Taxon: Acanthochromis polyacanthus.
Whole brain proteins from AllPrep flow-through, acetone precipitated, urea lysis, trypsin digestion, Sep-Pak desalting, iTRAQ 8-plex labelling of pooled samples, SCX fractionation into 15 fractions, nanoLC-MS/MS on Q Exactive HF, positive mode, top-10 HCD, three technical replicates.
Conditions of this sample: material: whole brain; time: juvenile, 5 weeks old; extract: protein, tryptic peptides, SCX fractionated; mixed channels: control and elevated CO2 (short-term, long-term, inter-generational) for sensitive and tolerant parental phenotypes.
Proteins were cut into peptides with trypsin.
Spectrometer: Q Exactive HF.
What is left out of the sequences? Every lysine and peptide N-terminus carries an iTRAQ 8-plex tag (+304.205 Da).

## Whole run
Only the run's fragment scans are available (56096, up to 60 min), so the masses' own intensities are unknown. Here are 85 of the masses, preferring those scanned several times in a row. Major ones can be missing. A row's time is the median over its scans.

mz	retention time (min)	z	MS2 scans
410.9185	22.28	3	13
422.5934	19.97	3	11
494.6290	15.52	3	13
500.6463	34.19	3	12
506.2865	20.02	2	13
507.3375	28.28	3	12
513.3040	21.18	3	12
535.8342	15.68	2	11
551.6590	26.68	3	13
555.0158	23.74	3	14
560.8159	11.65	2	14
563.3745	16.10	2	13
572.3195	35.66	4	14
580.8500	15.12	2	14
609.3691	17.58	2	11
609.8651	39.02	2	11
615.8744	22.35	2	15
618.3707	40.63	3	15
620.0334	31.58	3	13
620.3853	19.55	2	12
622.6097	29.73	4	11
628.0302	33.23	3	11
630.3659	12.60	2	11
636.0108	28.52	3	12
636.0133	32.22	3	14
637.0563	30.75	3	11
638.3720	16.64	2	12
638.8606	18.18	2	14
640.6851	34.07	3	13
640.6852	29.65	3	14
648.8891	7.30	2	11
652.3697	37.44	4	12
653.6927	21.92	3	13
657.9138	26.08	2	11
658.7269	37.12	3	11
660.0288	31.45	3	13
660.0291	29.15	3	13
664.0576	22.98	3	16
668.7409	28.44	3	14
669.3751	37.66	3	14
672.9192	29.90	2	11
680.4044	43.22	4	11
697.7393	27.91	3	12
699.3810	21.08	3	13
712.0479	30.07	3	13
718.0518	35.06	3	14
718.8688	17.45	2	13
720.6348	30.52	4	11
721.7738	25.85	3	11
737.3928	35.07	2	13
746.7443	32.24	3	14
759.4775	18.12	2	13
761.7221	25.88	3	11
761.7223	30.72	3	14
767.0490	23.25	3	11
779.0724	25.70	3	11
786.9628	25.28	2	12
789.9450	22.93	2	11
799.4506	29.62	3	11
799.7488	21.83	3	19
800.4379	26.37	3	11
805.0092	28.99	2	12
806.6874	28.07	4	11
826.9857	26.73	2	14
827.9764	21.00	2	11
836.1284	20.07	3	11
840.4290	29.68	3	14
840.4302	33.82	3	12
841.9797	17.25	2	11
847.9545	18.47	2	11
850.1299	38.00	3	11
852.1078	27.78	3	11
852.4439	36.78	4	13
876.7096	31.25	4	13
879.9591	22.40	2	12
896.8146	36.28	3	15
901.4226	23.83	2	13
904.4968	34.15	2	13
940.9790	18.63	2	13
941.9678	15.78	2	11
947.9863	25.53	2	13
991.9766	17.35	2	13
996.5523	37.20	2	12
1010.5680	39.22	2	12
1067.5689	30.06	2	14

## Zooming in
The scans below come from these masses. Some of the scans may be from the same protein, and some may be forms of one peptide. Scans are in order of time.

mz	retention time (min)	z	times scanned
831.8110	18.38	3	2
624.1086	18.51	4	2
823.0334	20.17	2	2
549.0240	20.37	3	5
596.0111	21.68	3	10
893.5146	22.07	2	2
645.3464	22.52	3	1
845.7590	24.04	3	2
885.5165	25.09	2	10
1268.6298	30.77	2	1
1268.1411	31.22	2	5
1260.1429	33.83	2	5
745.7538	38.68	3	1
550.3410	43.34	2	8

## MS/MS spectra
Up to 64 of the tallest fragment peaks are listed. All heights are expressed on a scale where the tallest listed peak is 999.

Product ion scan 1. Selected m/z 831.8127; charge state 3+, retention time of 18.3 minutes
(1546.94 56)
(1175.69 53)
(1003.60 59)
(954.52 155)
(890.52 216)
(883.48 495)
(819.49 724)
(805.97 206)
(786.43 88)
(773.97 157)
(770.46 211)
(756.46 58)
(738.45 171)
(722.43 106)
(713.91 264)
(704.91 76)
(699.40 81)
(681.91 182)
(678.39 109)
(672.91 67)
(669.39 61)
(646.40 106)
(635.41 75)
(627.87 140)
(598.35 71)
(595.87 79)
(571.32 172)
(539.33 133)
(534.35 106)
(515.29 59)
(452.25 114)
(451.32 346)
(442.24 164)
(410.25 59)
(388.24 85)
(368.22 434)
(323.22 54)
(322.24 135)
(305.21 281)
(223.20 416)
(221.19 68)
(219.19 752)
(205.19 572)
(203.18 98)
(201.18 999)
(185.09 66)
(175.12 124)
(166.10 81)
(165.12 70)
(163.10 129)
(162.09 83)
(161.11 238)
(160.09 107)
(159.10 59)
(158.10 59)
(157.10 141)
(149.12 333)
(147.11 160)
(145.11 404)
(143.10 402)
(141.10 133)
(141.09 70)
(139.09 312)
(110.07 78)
Best hit: M[Oxidation]QKEITALAPSTM[Oxidation]K
Match probability: 99%
Identified fragments:
ion	m/z
y1	451.32
y2	598.35
y3	699.40
y4	786.43
y5	883.48
y5²⁺	442.24
y6	954.52
b1	452.25
b4²⁺	571.32
b5²⁺	627.87
b6²⁺	678.39
b7²⁺	713.91
b8²⁺	770.46
b9²⁺	805.97
y2-CH4SO	534.35
y4-CH4SO	722.43
y5-CH4SO	819.49
y5-CH4SO²⁺	410.25
y6-CH4SO	890.52
y7-CH4SO	1003.60
y9-CH4SO	1175.69
b6-H2O²⁺	669.39
b7-H2O²⁺	704.91
b9-CH4SO	1546.94
cleaved tag	305.21

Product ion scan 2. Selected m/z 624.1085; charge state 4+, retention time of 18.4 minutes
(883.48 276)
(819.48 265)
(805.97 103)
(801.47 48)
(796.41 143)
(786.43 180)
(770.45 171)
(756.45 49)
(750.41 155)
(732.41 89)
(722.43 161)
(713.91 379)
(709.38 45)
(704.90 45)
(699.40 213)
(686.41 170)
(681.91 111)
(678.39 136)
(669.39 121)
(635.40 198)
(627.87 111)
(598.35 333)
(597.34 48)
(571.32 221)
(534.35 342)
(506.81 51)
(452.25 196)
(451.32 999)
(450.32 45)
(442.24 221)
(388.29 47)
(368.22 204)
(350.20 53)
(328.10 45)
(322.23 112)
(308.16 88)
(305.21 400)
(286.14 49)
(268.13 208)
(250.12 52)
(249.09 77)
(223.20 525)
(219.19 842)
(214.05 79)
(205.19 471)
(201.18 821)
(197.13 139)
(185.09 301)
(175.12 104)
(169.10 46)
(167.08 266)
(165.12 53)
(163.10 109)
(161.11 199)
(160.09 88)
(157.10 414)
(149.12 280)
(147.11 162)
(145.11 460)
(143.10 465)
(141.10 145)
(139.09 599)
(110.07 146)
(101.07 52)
Same neutral mass as scan 1, in a different charge state and at about the same time. The peaks in common include that scan's b8²⁺, b9²⁺, y1, y2, y3, y4, y5 and y5²⁺.
Best hit: M[Oxidation]QKEITALAPSTM[Oxidation]K
Match probability: 99%
Identified fragments:
ion	m/z
y1	451.32
y2	598.35
y3	699.40
y3²⁺	350.20
y4	786.43
y5	883.48
y5²⁺	442.24
b1	452.25
b3²⁺	506.81
b4²⁺	571.32
b5²⁺	627.87
b6²⁺	678.39
b7²⁺	713.91
b8²⁺	770.45
b9²⁺	805.97
y2-CH4SO	534.35
y3-CH4SO	635.40
y4-CH4SO	722.43
y5-CH4SO	819.48
y11-H2O²⁺	732.41
b6-H2O²⁺	669.39
b7-H2O²⁺	704.90
int PST-H2O	268.13
int PST	286.14
immonium Q	101.07
cleaved tag	305.21

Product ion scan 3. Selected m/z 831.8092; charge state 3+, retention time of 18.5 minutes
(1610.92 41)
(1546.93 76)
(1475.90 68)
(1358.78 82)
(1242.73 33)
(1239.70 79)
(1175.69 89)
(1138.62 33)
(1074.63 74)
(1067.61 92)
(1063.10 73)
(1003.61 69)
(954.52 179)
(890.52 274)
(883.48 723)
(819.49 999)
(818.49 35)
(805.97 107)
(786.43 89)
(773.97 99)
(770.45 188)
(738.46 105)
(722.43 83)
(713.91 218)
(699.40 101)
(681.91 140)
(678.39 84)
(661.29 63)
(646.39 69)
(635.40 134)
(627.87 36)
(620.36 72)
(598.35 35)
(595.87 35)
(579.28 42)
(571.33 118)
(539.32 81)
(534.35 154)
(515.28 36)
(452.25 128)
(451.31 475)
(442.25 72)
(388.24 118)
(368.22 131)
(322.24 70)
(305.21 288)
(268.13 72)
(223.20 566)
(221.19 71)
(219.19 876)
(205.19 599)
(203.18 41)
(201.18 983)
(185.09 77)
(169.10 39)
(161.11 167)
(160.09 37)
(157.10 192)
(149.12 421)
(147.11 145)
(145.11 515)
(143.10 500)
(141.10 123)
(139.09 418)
Same neutral mass as scan 2, in a different charge state and at about the same time. The peaks in common include scan 2's b8²⁺, b9²⁺, y1, y2, y3, y4, y5 and y5²⁺.
Best hit: M[Oxidation]QKEITALAPSTM[Oxidation]K
Match probability: 99%
Identified fragments:
ion	m/z
y1	451.31
y2	598.35
y3	699.40
y4	786.43
y5	883.48
y5²⁺	442.25
y6	954.52
y7	1067.61
y8	1138.62
y9	1239.70
y9²⁺	620.36
b1	452.25
b4²⁺	571.33
b5²⁺	627.87
b6²⁺	678.39
b7²⁺	713.91
b8²⁺	770.45
b9	1610.92
b9²⁺	805.97
y2-CH4SO	534.35
y3-CH4SO	635.40
y4-CH4SO	722.43
y5-CH4SO	819.49
y6-CH4SO	890.52
y7-CH4SO	1003.61
y9-CH4SO	1175.69
b8-CH4SO	1475.90
b9-CH4SO	1546.93
cleaved tag	305.21

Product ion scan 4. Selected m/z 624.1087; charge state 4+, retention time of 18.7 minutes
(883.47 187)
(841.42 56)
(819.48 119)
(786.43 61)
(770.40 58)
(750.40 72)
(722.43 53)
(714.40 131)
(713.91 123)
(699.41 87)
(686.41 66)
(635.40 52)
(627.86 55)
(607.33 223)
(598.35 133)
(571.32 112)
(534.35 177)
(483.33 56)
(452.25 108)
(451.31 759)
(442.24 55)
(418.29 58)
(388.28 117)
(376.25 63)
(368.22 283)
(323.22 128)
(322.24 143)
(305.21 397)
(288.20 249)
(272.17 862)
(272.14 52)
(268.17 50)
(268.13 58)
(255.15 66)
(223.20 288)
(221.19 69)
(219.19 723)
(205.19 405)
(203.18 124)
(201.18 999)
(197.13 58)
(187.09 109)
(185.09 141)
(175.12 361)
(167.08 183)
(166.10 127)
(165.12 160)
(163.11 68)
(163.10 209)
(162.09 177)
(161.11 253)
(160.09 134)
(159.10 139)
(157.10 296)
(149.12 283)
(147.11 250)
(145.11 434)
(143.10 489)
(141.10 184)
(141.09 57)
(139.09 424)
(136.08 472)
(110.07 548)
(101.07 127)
Same neutral mass as scan 3, in a different charge state and at about the same time. Recurring here: scan 3's b5²⁺, b7²⁺, y1, y2, y3, y4, y5 and y5²⁺.
Best hit: M[Oxidation]QKEITALAPSTM[Oxidation]K
Match probability: 85%
Identified fragments:
ion	m/z
y1	451.31
y2	598.35
y3	699.41
y4	786.43
y5	883.47
y5²⁺	442.24
b1	452.25
b4²⁺	571.32
b5²⁺	627.86
b7²⁺	713.91
y2-CH4SO	534.35
y3-CH4SO	635.40
y4-CH4SO	722.43
y5-CH4SO	819.48
immonium Q	101.07
cleaved tag	305.21

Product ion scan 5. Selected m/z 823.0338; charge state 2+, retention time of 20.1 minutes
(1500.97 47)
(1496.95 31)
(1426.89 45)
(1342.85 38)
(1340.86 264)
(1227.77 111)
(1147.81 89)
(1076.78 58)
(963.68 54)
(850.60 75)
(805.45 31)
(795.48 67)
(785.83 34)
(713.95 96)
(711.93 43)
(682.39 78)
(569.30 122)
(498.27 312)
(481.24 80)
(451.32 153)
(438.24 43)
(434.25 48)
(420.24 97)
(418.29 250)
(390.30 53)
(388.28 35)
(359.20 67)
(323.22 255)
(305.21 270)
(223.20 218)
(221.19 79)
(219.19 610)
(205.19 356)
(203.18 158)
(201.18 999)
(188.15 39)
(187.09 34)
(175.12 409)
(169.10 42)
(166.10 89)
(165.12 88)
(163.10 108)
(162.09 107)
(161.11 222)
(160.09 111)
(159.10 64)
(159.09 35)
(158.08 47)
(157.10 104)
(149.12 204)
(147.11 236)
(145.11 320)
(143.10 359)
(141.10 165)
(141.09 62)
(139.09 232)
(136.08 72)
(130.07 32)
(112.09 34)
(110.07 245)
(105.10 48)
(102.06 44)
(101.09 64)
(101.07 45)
Best hit: IKIIAPPER
Match probability: 99%
Identified fragments:
ion	m/z
y1	175.12
y4	498.27
y5	569.30
y6	682.39
y7	795.48
y8	1227.77
b1	418.29
b2	850.60
b3	963.68
b5	1147.81
y4-NH3	481.24
a1	390.30
immonium E	102.06
immonium R-NH3	112.09
cleaved tag	305.21

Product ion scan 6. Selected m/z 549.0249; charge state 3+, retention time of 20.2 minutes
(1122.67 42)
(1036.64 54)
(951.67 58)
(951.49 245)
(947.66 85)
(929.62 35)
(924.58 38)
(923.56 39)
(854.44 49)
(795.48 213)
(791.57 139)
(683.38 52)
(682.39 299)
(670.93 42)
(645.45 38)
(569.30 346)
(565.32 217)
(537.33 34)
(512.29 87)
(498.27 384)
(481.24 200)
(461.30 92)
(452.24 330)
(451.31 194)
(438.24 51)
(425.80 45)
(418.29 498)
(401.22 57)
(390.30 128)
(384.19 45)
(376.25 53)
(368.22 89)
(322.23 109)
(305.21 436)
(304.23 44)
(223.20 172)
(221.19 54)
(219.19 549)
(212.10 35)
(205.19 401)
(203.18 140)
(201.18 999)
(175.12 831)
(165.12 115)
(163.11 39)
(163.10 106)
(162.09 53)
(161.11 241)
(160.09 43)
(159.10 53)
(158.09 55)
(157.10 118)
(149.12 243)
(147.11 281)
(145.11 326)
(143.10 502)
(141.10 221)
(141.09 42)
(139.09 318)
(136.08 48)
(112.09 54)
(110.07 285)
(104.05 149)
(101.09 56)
Same neutral mass as scan 5, in a different charge state and at about the same time. Shared peaks include that scan's b1, y1, y4, y5, y6 and y7.
Best hit: IKIIAPPER
Match probability: 99%
Identified fragments:
ion	m/z
y1	175.12
y3	401.22
y4	498.27
y5	569.30
y6	682.39
y7	795.48
b1	418.29
b2²⁺	425.80
y1-NH3	158.09
y3-NH3	384.19
y4-NH3	481.24
a1	390.30
immonium R-NH3	112.09

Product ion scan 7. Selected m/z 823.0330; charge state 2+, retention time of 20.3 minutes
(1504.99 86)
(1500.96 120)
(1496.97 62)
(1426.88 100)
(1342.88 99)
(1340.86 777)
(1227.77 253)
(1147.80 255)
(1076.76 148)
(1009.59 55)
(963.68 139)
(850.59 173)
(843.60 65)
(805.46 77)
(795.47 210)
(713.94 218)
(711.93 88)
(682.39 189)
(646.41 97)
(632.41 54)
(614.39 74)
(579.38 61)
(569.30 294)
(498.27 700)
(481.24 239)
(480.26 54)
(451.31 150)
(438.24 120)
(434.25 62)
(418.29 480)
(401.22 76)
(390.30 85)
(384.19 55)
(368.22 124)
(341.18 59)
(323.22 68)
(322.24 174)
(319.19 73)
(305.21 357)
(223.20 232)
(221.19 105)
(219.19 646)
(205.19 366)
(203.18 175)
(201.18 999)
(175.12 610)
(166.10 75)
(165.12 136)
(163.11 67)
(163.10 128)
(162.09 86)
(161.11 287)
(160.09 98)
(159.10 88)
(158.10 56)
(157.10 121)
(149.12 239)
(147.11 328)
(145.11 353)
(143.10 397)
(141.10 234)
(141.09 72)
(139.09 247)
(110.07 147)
Same neutral mass as scan 6, at another charge and at about the same time. The peaks in common include that scan's b1, y1, y3, y4, y5, y6 and y7.
Best hit: IKIIAPPER
Match probability: 99%
Identified fragments:
ion	m/z
y1	175.12
y3	401.22
y4	498.27
y5	569.30
y6	682.39
y7	795.47
y8	1227.77
y8²⁺	614.39
b1	418.29
b2	850.59
b3	963.68
b4	1076.76
b5	1147.80
y3-NH3	384.19
y4-H2O	480.26
y4-NH3	481.24
a1	390.30
cleaved tag	305.21

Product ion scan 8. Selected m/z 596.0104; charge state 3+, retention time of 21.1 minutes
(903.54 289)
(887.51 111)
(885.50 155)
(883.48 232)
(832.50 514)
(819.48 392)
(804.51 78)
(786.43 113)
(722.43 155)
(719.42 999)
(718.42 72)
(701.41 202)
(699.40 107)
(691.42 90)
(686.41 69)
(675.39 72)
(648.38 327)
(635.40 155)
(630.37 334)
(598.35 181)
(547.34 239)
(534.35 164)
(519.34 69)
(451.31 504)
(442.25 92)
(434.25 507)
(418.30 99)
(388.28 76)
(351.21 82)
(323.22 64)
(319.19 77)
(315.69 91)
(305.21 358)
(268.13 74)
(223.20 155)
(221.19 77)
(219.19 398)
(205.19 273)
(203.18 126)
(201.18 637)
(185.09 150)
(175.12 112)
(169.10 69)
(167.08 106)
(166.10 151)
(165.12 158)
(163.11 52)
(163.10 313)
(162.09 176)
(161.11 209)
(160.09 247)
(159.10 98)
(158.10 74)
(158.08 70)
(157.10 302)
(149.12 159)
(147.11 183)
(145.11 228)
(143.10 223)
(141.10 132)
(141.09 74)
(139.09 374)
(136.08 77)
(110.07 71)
Relative to scan 2, this peptide measures about 707.40 Da lighter. The peaks in common include scan 2's y1, y2, y3, y4, y5 and y5²⁺.
Best hit: EITALAPSTM[Oxidation]K
Match probability: 99%
Identified fragments:
ion	m/z
y1	451.31
y2	598.35
y3	699.40
y4	786.43
y5	883.48
y5²⁺	442.25
b1	434.25
b2	547.34
b3	648.38
b4	719.42
b5	832.50
b6	903.54
y3-CH4SO	635.40
y4-CH4SO	722.43
y5-CH4SO	819.48
b3-H2O	630.37
b4-H2O	701.41
a2	519.34
a4	691.42
a5	804.51
cleaved tag	305.21

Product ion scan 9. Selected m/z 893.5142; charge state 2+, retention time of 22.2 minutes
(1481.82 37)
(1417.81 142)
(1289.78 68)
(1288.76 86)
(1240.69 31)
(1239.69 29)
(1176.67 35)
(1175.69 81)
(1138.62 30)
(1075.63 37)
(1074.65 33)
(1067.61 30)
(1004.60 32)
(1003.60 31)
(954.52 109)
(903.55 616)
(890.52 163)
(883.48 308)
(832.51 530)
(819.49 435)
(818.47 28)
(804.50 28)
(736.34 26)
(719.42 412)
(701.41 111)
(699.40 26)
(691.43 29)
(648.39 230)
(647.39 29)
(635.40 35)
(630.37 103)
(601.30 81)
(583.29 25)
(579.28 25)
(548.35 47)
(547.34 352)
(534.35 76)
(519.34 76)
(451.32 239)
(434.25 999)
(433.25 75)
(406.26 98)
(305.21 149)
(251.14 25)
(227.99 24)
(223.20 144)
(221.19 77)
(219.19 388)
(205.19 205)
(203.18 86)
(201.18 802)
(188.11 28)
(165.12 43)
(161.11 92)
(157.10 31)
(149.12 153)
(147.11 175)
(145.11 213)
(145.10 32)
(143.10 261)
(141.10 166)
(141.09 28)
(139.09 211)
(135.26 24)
The same neutral mass as scan 8, at another charge. Shared peaks include scan 8's b2, b3, b4, b5, b6, y1, y3 and y5.
Best hit: EITALAPSTM[Oxidation]K
Match probability: 99%
Identified fragments:
ion	m/z
y1	451.32
y3	699.40
y5	883.48
y6	954.52
y7	1067.61
y9	1239.69
b1	434.25
b2	547.34
b3	648.39
b4	719.42
b5	832.51
b6	903.55
y2-CH4SO	534.35
y3-CH4SO	635.40
y5-CH4SO	819.49
y6-CH4SO	890.52
y7-CH4SO	1003.60
y9-CH4SO	1175.69
b3-H2O	630.37
b4-H2O	701.41
a1	406.26
a2	519.34
a4	691.43
cleaved tag	305.21
y7-CH4SO isotope	1004.60
y9 isotope	1240.69

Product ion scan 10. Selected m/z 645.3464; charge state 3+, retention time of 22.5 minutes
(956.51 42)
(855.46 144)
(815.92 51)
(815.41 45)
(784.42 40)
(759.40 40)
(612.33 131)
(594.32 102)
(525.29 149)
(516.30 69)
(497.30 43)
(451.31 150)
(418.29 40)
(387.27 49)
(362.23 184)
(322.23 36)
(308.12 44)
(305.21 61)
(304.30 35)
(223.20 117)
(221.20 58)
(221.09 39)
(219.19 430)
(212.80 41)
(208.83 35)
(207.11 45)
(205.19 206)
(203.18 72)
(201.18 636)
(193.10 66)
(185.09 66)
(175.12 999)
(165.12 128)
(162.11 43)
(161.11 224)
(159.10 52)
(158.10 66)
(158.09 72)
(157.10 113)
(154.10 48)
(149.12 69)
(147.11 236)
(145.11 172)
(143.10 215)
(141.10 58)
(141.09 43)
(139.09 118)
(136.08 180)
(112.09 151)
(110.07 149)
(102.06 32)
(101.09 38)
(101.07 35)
Best hit: GYSFTTTAEREIVR
Match probability: 99%
Identified fragments:
ion	m/z
y1	175.12
y3	387.27
y4	516.30
b1	362.23
b2	525.29
b3	612.33
b4	759.40
y1-NH3	158.09
y6-NH3	784.42
y7-NH3	855.46
y8-NH3	956.51
b3-H2O	594.32
a2	497.30
immonium E	102.06
immonium R-NH3	112.09
immonium Y	136.08
cleaved tag	305.21

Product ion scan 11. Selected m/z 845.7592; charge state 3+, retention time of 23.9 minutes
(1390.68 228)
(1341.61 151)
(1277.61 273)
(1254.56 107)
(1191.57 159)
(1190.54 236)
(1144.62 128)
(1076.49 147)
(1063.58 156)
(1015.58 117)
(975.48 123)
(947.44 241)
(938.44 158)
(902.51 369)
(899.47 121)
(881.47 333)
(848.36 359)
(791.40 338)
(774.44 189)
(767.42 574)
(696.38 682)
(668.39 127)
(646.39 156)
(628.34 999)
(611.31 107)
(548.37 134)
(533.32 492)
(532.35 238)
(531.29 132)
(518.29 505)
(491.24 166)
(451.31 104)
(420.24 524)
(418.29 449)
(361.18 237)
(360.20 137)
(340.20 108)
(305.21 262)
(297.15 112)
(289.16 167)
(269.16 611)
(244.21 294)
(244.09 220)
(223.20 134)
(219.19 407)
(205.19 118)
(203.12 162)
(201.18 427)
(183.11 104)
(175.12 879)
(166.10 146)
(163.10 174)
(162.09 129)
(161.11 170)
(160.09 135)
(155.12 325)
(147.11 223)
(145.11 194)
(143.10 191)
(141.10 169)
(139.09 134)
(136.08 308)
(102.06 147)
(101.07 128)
Best hit: DLYANTVLSGGTTM[Oxidation]YPGIADR
Match probability: 99%
Identified fragments:
ion	m/z
y1	175.12
y3	361.18
y5	531.29
y6	628.34
y7	791.40
y8	938.44
y12	1254.56
y13	1341.61
b1	420.24
b2	533.32
b3	696.38
b4	767.42
b5	881.47
y6-NH3	611.31
y9-CH4SO	975.48
y13-CH4SO	1277.61
b7-H2O	1063.58
a3	668.39
immonium Y	136.08
cleaved tag	305.21

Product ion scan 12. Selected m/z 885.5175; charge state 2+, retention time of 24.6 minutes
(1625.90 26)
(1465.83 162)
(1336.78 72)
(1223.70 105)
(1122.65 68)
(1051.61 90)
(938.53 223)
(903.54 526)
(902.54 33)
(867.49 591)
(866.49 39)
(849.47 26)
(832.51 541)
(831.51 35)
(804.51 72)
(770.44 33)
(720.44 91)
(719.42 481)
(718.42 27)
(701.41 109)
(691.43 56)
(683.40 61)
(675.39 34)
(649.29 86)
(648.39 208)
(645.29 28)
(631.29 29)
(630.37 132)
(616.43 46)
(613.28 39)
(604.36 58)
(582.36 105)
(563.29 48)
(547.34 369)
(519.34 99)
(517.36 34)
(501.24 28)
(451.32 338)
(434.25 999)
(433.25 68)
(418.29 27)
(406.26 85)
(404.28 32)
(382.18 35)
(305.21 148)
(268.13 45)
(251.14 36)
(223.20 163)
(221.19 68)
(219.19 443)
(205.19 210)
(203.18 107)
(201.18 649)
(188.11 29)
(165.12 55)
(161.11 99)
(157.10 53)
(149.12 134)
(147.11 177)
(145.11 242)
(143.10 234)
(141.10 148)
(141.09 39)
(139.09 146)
Against scan 8, this peptide measures about 15.99 Da lighter. Recurring here: scan 8's b1, b2, b3, b4, b5, b6 and y1. Moved by the same mass: that scan's y2 to 582.36, y3 to 683.40, y4 to 770.44, y5 to 867.49.
Best hit: EITALAPSTMK
Match probability: 99%
Identified fragments:
ion	m/z
y1	451.32
y2	582.36
y3	683.40
y4	770.44
y5	867.49
y6	938.53
y7	1051.61
y8	1122.65
y9	1223.70
y10	1336.78
b1	434.25
b2	547.34
b3	648.39
b4	719.42
b5	832.51
b6	903.54
b3-H2O	630.37
b4-H2O	701.41
a1	406.26
a2	519.34
a4	691.43
a5	804.51
cleaved tag	305.21

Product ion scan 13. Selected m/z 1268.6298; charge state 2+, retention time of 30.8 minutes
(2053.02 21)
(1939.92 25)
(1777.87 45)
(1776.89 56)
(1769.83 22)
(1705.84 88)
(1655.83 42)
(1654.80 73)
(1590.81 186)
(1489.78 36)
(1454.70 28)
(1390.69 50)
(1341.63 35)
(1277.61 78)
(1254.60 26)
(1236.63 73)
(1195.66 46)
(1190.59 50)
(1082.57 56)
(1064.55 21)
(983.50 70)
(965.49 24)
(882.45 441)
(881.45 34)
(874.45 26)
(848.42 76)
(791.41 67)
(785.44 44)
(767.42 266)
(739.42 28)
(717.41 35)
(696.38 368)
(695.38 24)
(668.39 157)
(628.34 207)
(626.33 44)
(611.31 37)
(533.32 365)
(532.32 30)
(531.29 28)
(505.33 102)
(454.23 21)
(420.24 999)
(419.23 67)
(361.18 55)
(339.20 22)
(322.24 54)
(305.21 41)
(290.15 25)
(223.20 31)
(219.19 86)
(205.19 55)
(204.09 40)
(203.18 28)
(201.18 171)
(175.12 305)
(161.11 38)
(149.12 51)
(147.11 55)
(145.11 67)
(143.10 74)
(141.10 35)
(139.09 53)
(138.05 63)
Against scan 11, the neutral mass is about 0.99 Da heavier. Recurring here: scan 11's b2, b3, b4, y1, y3, y5, y6 and y7. Shifted by that mass: that scan's b5 to 882.45.
Best hit: DLYAN[Deamidated]TVLSGGTTM[Oxidation]YPGIADR
Match probability: 99%
Identified fragments:
ion	m/z
y1	175.12
y2	290.15
y3	361.18
y5	531.29
y6	628.34
y7	791.41
y14	1454.70
y16	1654.80
y17	1769.83
b1	420.24
b2	533.32
b3	696.38
b4	767.42
b5	882.45
b6	983.50
b7	1082.57
b8	1195.66
y6-NH3	611.31
y8-CH4SO	874.45
y12-CH4SO	1190.59
y13-CH4SO	1277.61
y14-CH4SO	1390.69
y16-CH4SO	1590.81
y17-CH4SO	1705.84
y20-CH4SO	2053.02
b6-H2O	965.49
b7-H2O	1064.55
a2	505.33
a3	668.39
a4	739.42
p-CH4SO²⁺	1236.63
int PGIA	339.20
int PGIAD	454.23
cleaved tag	305.21

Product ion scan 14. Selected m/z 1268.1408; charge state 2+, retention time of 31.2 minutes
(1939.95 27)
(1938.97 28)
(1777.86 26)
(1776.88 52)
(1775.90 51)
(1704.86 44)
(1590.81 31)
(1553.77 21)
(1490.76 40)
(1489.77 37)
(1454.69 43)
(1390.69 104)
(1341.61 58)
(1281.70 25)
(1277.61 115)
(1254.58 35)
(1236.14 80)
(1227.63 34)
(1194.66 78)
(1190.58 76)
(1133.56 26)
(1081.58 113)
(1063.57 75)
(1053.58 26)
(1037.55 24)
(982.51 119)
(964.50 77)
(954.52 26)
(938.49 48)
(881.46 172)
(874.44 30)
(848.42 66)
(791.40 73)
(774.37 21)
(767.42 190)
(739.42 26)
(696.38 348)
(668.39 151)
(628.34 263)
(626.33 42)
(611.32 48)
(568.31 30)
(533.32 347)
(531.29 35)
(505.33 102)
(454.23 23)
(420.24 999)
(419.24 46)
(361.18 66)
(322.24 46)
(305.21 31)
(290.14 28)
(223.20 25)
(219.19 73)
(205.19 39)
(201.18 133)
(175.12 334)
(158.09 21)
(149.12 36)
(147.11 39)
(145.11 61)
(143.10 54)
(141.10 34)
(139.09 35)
Same neutral mass as scan 11, in a different charge state, but 7 min later. Shared peaks include that scan's b5, y1, y3, y5, y6, y7, y12 and y13.
Best hit: DLYANTVLSGGTTM[Oxidation]YPGIADR
Match probability: 99%
Identified fragments:
ion	m/z
y1	175.12
y2	290.14
y3	361.18
y5	531.29
y6	628.34
y7	791.40
y12	1254.58
y13	1341.61
y14	1454.69
y15	1553.77
b1	420.24
b2	533.32
b3	696.38
b4	767.42
b5	881.46
b6	982.51
b7	1081.58
b8	1194.66
b9	1281.70
y1-NH3	158.09
y6-NH3	611.32
y7-NH3	774.37
y8-CH4SO	874.44
y12-CH4SO	1190.58
y13-CH4SO	1277.61
y14-CH4SO	1390.69
y16-CH4SO	1590.81
y17-CH4SO	1704.86
b6-H2O	964.50
b7-H2O	1063.57
a2	505.33
a3	668.39
a4	739.42
a6	954.52
a7	1053.58
p-CH4SO²⁺	1236.14
int PGIAD	454.23
cleaved tag	305.21

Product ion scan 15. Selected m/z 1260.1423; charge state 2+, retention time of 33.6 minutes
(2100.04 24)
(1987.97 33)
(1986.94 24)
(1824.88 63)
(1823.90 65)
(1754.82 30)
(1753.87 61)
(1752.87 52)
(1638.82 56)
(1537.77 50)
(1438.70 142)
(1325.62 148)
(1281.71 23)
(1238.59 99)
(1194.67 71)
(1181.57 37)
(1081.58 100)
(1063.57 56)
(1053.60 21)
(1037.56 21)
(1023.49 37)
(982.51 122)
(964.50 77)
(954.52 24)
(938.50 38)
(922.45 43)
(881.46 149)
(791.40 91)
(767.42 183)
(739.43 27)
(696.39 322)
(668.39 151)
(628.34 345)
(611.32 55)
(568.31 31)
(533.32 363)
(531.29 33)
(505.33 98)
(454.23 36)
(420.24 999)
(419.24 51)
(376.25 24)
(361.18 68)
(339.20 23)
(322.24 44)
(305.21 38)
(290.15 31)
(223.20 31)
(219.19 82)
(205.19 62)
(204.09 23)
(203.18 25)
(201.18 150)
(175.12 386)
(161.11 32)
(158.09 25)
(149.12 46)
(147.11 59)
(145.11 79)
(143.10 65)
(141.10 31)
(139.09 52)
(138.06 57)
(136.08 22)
Against scan 11, the neutral mass is about 15.99 Da lighter. Shared peaks include scan 11's b3, b4, b5, y1, y3, y5, y6 and y7. Shifted by that mass: scan 11's y8 to 922.45, y12 to 1238.59, y13 to 1325.62.
Best hit: DLYANTVLSGGTTMYPGIADR
Match probability: 99%
Identified fragments:
ion	m/z
y1	175.12
y2	290.15
y3	361.18
y5	531.29
y6	628.34
y7	791.40
y8	922.45
y9	1023.49
y11	1181.57
y12	1238.59
y13	1325.62
y14	1438.70
y15	1537.77
y16	1638.82
y17	1752.87
y18	1823.90
y19	1986.94
y20	2100.04
b1	420.24
b2	533.32
b3	696.39
b4	767.42
b5	881.46
b6	982.51
b7	1081.58
b8	1194.67
b9	1281.71
y1-NH3	158.09
y6-NH3	611.32
b6-H2O	964.50
b7-H2O	1063.57
a2	505.33
a3	668.39
a4	739.43
a6	954.52
int PGIA	339.20
int PGIAD	454.23
immonium Y	136.08
cleaved tag	305.21
y17 isotope	1753.87

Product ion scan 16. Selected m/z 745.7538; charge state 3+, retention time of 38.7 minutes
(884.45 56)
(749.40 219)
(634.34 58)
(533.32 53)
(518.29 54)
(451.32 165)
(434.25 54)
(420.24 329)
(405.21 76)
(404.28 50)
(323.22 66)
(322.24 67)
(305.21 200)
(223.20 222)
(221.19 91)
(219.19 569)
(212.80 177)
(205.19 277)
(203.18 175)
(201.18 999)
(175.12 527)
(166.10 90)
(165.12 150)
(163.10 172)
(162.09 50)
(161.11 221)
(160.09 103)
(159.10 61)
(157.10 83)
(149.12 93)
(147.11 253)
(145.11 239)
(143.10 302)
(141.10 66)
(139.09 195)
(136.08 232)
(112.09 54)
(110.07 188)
Best hit: DLTDYLM[Oxidation]KILTER
Match probability: 99%
Identified fragments:
ion	m/z
y1	175.12
y3	405.21
y4	518.29
b1	420.24
b2	533.32
b4	749.40
immonium R-NH3	112.09
immonium Y	136.08
cleaved tag	305.21

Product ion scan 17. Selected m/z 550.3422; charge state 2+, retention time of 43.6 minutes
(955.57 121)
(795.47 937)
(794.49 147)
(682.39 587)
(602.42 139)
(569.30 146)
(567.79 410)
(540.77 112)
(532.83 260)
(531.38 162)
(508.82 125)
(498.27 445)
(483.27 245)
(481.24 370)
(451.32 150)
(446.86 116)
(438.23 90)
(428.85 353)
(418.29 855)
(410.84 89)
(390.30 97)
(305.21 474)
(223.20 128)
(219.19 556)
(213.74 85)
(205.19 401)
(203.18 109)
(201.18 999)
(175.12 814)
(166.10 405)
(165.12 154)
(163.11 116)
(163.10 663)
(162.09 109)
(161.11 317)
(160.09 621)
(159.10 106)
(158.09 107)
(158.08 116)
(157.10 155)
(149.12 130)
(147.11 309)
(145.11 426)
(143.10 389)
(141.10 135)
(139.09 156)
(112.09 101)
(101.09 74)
Against scan 7, the neutral mass is about 545.38 Da lighter. Recurring here: that scan's b1, y1, y4, y5 and y6. Shifted by that mass: that scan's b4 to 531.38 (b2 here), b5 to 602.42 (b3 here).
Best hit: IIAPPER
Match probability: 95%
Identified fragments:
ion	m/z
y1	175.12
y4	498.27
y5	569.30
y6	682.39
b1	418.29
b2	531.38
b3	602.42
y1-NH3	158.09
y4-NH3	481.24
a1	390.30
immonium R-NH3	112.09
cleaved tag	305.21

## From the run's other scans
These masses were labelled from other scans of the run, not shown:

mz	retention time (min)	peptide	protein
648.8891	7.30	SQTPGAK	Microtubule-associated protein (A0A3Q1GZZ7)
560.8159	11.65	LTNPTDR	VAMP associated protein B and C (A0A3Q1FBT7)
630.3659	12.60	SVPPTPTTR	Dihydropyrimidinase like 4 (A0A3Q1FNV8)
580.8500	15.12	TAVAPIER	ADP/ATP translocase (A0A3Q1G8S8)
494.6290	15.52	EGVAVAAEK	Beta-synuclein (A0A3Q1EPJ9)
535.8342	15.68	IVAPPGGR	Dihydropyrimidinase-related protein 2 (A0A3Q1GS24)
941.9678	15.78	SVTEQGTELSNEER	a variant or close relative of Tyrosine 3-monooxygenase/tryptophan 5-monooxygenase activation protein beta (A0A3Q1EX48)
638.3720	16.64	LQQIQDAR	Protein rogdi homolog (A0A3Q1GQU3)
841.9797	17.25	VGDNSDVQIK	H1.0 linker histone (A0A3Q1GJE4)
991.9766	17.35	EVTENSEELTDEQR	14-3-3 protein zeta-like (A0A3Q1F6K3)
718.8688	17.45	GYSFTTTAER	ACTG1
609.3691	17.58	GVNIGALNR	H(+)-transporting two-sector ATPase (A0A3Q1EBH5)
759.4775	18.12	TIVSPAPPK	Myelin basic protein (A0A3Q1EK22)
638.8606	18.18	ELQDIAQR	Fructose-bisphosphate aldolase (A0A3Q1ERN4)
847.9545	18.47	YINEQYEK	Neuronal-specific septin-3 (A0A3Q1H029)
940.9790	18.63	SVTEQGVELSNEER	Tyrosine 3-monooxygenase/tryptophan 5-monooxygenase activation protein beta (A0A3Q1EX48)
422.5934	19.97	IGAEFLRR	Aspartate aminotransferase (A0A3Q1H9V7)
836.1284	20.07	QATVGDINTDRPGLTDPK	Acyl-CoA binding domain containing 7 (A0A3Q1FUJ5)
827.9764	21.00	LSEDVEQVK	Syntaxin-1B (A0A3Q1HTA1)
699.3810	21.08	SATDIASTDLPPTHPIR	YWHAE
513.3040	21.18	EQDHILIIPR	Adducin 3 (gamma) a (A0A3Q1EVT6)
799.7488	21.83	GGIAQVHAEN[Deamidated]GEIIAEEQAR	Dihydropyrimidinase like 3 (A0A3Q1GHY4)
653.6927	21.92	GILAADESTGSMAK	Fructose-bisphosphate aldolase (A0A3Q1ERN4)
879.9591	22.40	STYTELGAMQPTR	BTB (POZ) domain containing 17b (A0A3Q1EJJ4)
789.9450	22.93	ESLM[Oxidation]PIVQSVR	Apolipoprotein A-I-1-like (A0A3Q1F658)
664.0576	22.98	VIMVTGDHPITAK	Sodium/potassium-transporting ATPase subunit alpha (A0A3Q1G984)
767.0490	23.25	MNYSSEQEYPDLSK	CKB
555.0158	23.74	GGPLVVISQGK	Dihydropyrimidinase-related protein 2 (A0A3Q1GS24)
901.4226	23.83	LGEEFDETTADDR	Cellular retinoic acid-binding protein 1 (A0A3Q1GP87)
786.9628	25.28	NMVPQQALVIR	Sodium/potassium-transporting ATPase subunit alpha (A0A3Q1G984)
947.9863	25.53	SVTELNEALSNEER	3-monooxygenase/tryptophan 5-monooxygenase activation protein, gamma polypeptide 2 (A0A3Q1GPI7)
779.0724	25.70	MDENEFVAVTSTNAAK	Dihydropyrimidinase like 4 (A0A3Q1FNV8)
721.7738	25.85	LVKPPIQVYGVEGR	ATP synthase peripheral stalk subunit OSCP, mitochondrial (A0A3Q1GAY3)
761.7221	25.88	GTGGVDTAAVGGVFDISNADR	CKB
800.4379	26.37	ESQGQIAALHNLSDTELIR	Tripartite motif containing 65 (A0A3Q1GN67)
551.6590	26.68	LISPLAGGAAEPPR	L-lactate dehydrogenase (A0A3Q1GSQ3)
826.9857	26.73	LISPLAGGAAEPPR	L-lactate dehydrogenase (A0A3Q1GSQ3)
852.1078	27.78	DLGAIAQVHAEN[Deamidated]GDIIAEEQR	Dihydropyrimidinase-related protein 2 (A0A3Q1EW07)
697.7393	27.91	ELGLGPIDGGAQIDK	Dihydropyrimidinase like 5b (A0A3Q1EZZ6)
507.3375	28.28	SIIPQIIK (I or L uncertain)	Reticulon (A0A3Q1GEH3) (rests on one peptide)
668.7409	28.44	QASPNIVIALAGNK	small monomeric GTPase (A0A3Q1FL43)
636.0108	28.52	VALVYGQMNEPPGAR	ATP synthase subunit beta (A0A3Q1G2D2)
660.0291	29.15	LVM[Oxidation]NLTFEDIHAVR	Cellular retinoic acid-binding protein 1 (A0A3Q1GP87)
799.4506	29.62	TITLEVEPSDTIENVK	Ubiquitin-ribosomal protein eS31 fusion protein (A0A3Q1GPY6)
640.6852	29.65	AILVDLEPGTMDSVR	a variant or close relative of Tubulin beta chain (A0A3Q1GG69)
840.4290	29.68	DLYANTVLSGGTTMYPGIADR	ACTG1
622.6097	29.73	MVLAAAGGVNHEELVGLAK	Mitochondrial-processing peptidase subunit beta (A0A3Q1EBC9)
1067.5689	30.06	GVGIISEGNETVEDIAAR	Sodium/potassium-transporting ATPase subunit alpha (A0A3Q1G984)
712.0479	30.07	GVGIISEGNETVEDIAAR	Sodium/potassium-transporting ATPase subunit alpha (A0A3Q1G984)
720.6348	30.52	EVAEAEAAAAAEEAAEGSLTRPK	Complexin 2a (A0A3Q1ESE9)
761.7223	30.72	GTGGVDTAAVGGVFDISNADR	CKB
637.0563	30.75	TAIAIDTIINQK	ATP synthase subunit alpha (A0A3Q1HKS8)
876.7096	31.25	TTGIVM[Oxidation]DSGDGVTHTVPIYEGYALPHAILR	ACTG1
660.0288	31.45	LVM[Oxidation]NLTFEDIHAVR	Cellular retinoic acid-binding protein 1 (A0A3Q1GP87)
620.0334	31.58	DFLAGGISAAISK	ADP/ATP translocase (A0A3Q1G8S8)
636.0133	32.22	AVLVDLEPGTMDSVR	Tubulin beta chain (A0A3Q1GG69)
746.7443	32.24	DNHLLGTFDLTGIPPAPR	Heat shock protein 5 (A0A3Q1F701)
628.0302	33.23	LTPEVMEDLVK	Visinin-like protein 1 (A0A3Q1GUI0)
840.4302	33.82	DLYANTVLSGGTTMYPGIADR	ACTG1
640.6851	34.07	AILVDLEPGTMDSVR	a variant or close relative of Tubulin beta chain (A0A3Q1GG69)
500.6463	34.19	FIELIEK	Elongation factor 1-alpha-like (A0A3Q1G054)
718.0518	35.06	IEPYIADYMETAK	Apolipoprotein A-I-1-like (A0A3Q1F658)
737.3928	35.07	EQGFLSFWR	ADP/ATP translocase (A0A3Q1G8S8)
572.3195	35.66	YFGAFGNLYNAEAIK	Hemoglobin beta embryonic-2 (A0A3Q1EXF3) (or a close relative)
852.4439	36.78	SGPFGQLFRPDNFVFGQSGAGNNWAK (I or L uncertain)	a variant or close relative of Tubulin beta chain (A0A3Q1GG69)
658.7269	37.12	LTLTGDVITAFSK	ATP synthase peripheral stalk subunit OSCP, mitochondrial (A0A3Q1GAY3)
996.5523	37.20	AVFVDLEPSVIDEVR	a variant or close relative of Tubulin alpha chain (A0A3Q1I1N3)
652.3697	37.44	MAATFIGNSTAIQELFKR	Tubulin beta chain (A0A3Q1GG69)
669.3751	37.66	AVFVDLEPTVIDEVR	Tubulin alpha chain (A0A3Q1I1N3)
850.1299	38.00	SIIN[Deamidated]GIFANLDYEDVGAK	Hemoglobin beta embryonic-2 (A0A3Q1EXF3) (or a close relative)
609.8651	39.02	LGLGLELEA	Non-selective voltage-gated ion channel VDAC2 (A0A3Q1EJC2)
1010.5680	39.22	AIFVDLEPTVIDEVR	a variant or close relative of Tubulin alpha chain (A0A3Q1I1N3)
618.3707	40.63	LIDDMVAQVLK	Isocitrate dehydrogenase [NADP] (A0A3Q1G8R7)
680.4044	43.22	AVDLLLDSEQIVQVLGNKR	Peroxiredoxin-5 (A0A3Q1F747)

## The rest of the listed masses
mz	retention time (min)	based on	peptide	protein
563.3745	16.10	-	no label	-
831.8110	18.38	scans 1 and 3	M[Oxidation]QKEITALAPSTM[Oxidation]K	ACTG1
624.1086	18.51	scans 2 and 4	M[Oxidation]QKEITALAPSTM[Oxidation]K	ACTG1
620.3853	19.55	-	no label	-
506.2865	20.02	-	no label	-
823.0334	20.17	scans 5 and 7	IKIIAPPER	ACTG1
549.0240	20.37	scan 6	IKIIAPPER	ACTG1
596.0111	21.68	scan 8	EITALAPSTM[Oxidation]K	ACTG1
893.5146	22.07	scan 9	EITALAPSTM[Oxidation]K	ACTG1
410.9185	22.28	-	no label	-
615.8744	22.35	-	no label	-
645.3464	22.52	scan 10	GYSFTTTAEREIVR	ACTG1
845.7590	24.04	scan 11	DLYANTVLSGGTTM[Oxidation]YPGIADR	ACTG1
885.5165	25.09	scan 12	EITALAPSTMK	ACTG1
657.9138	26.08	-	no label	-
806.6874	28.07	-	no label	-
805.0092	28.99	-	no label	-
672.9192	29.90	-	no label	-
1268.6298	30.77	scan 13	DLYAN[Deamidated]TVLSGGTTM[Oxidation]YPGIADR	ACTG1
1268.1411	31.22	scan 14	DLYANTVLSGGTTM[Oxidation]YPGIADR	ACTG1
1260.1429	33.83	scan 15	DLYANTVLSGGTTMYPGIADR	ACTG1
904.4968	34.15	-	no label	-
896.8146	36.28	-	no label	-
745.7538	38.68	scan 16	DLTDYLM[Oxidation]KILTER	ACTG1
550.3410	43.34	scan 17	IIAPPER	ACTG1

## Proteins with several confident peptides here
- Scans 1, 2, 3, 4, 5, 6, 7, 8, 9, 10, 11, 12, 13, 14, 15, 16 and 17: 7 peptides of Actin gamma 1 (ACTG1, A0A3Q1F7P5). These scans cover residues 184-210 and 292-335 of its 375 residues.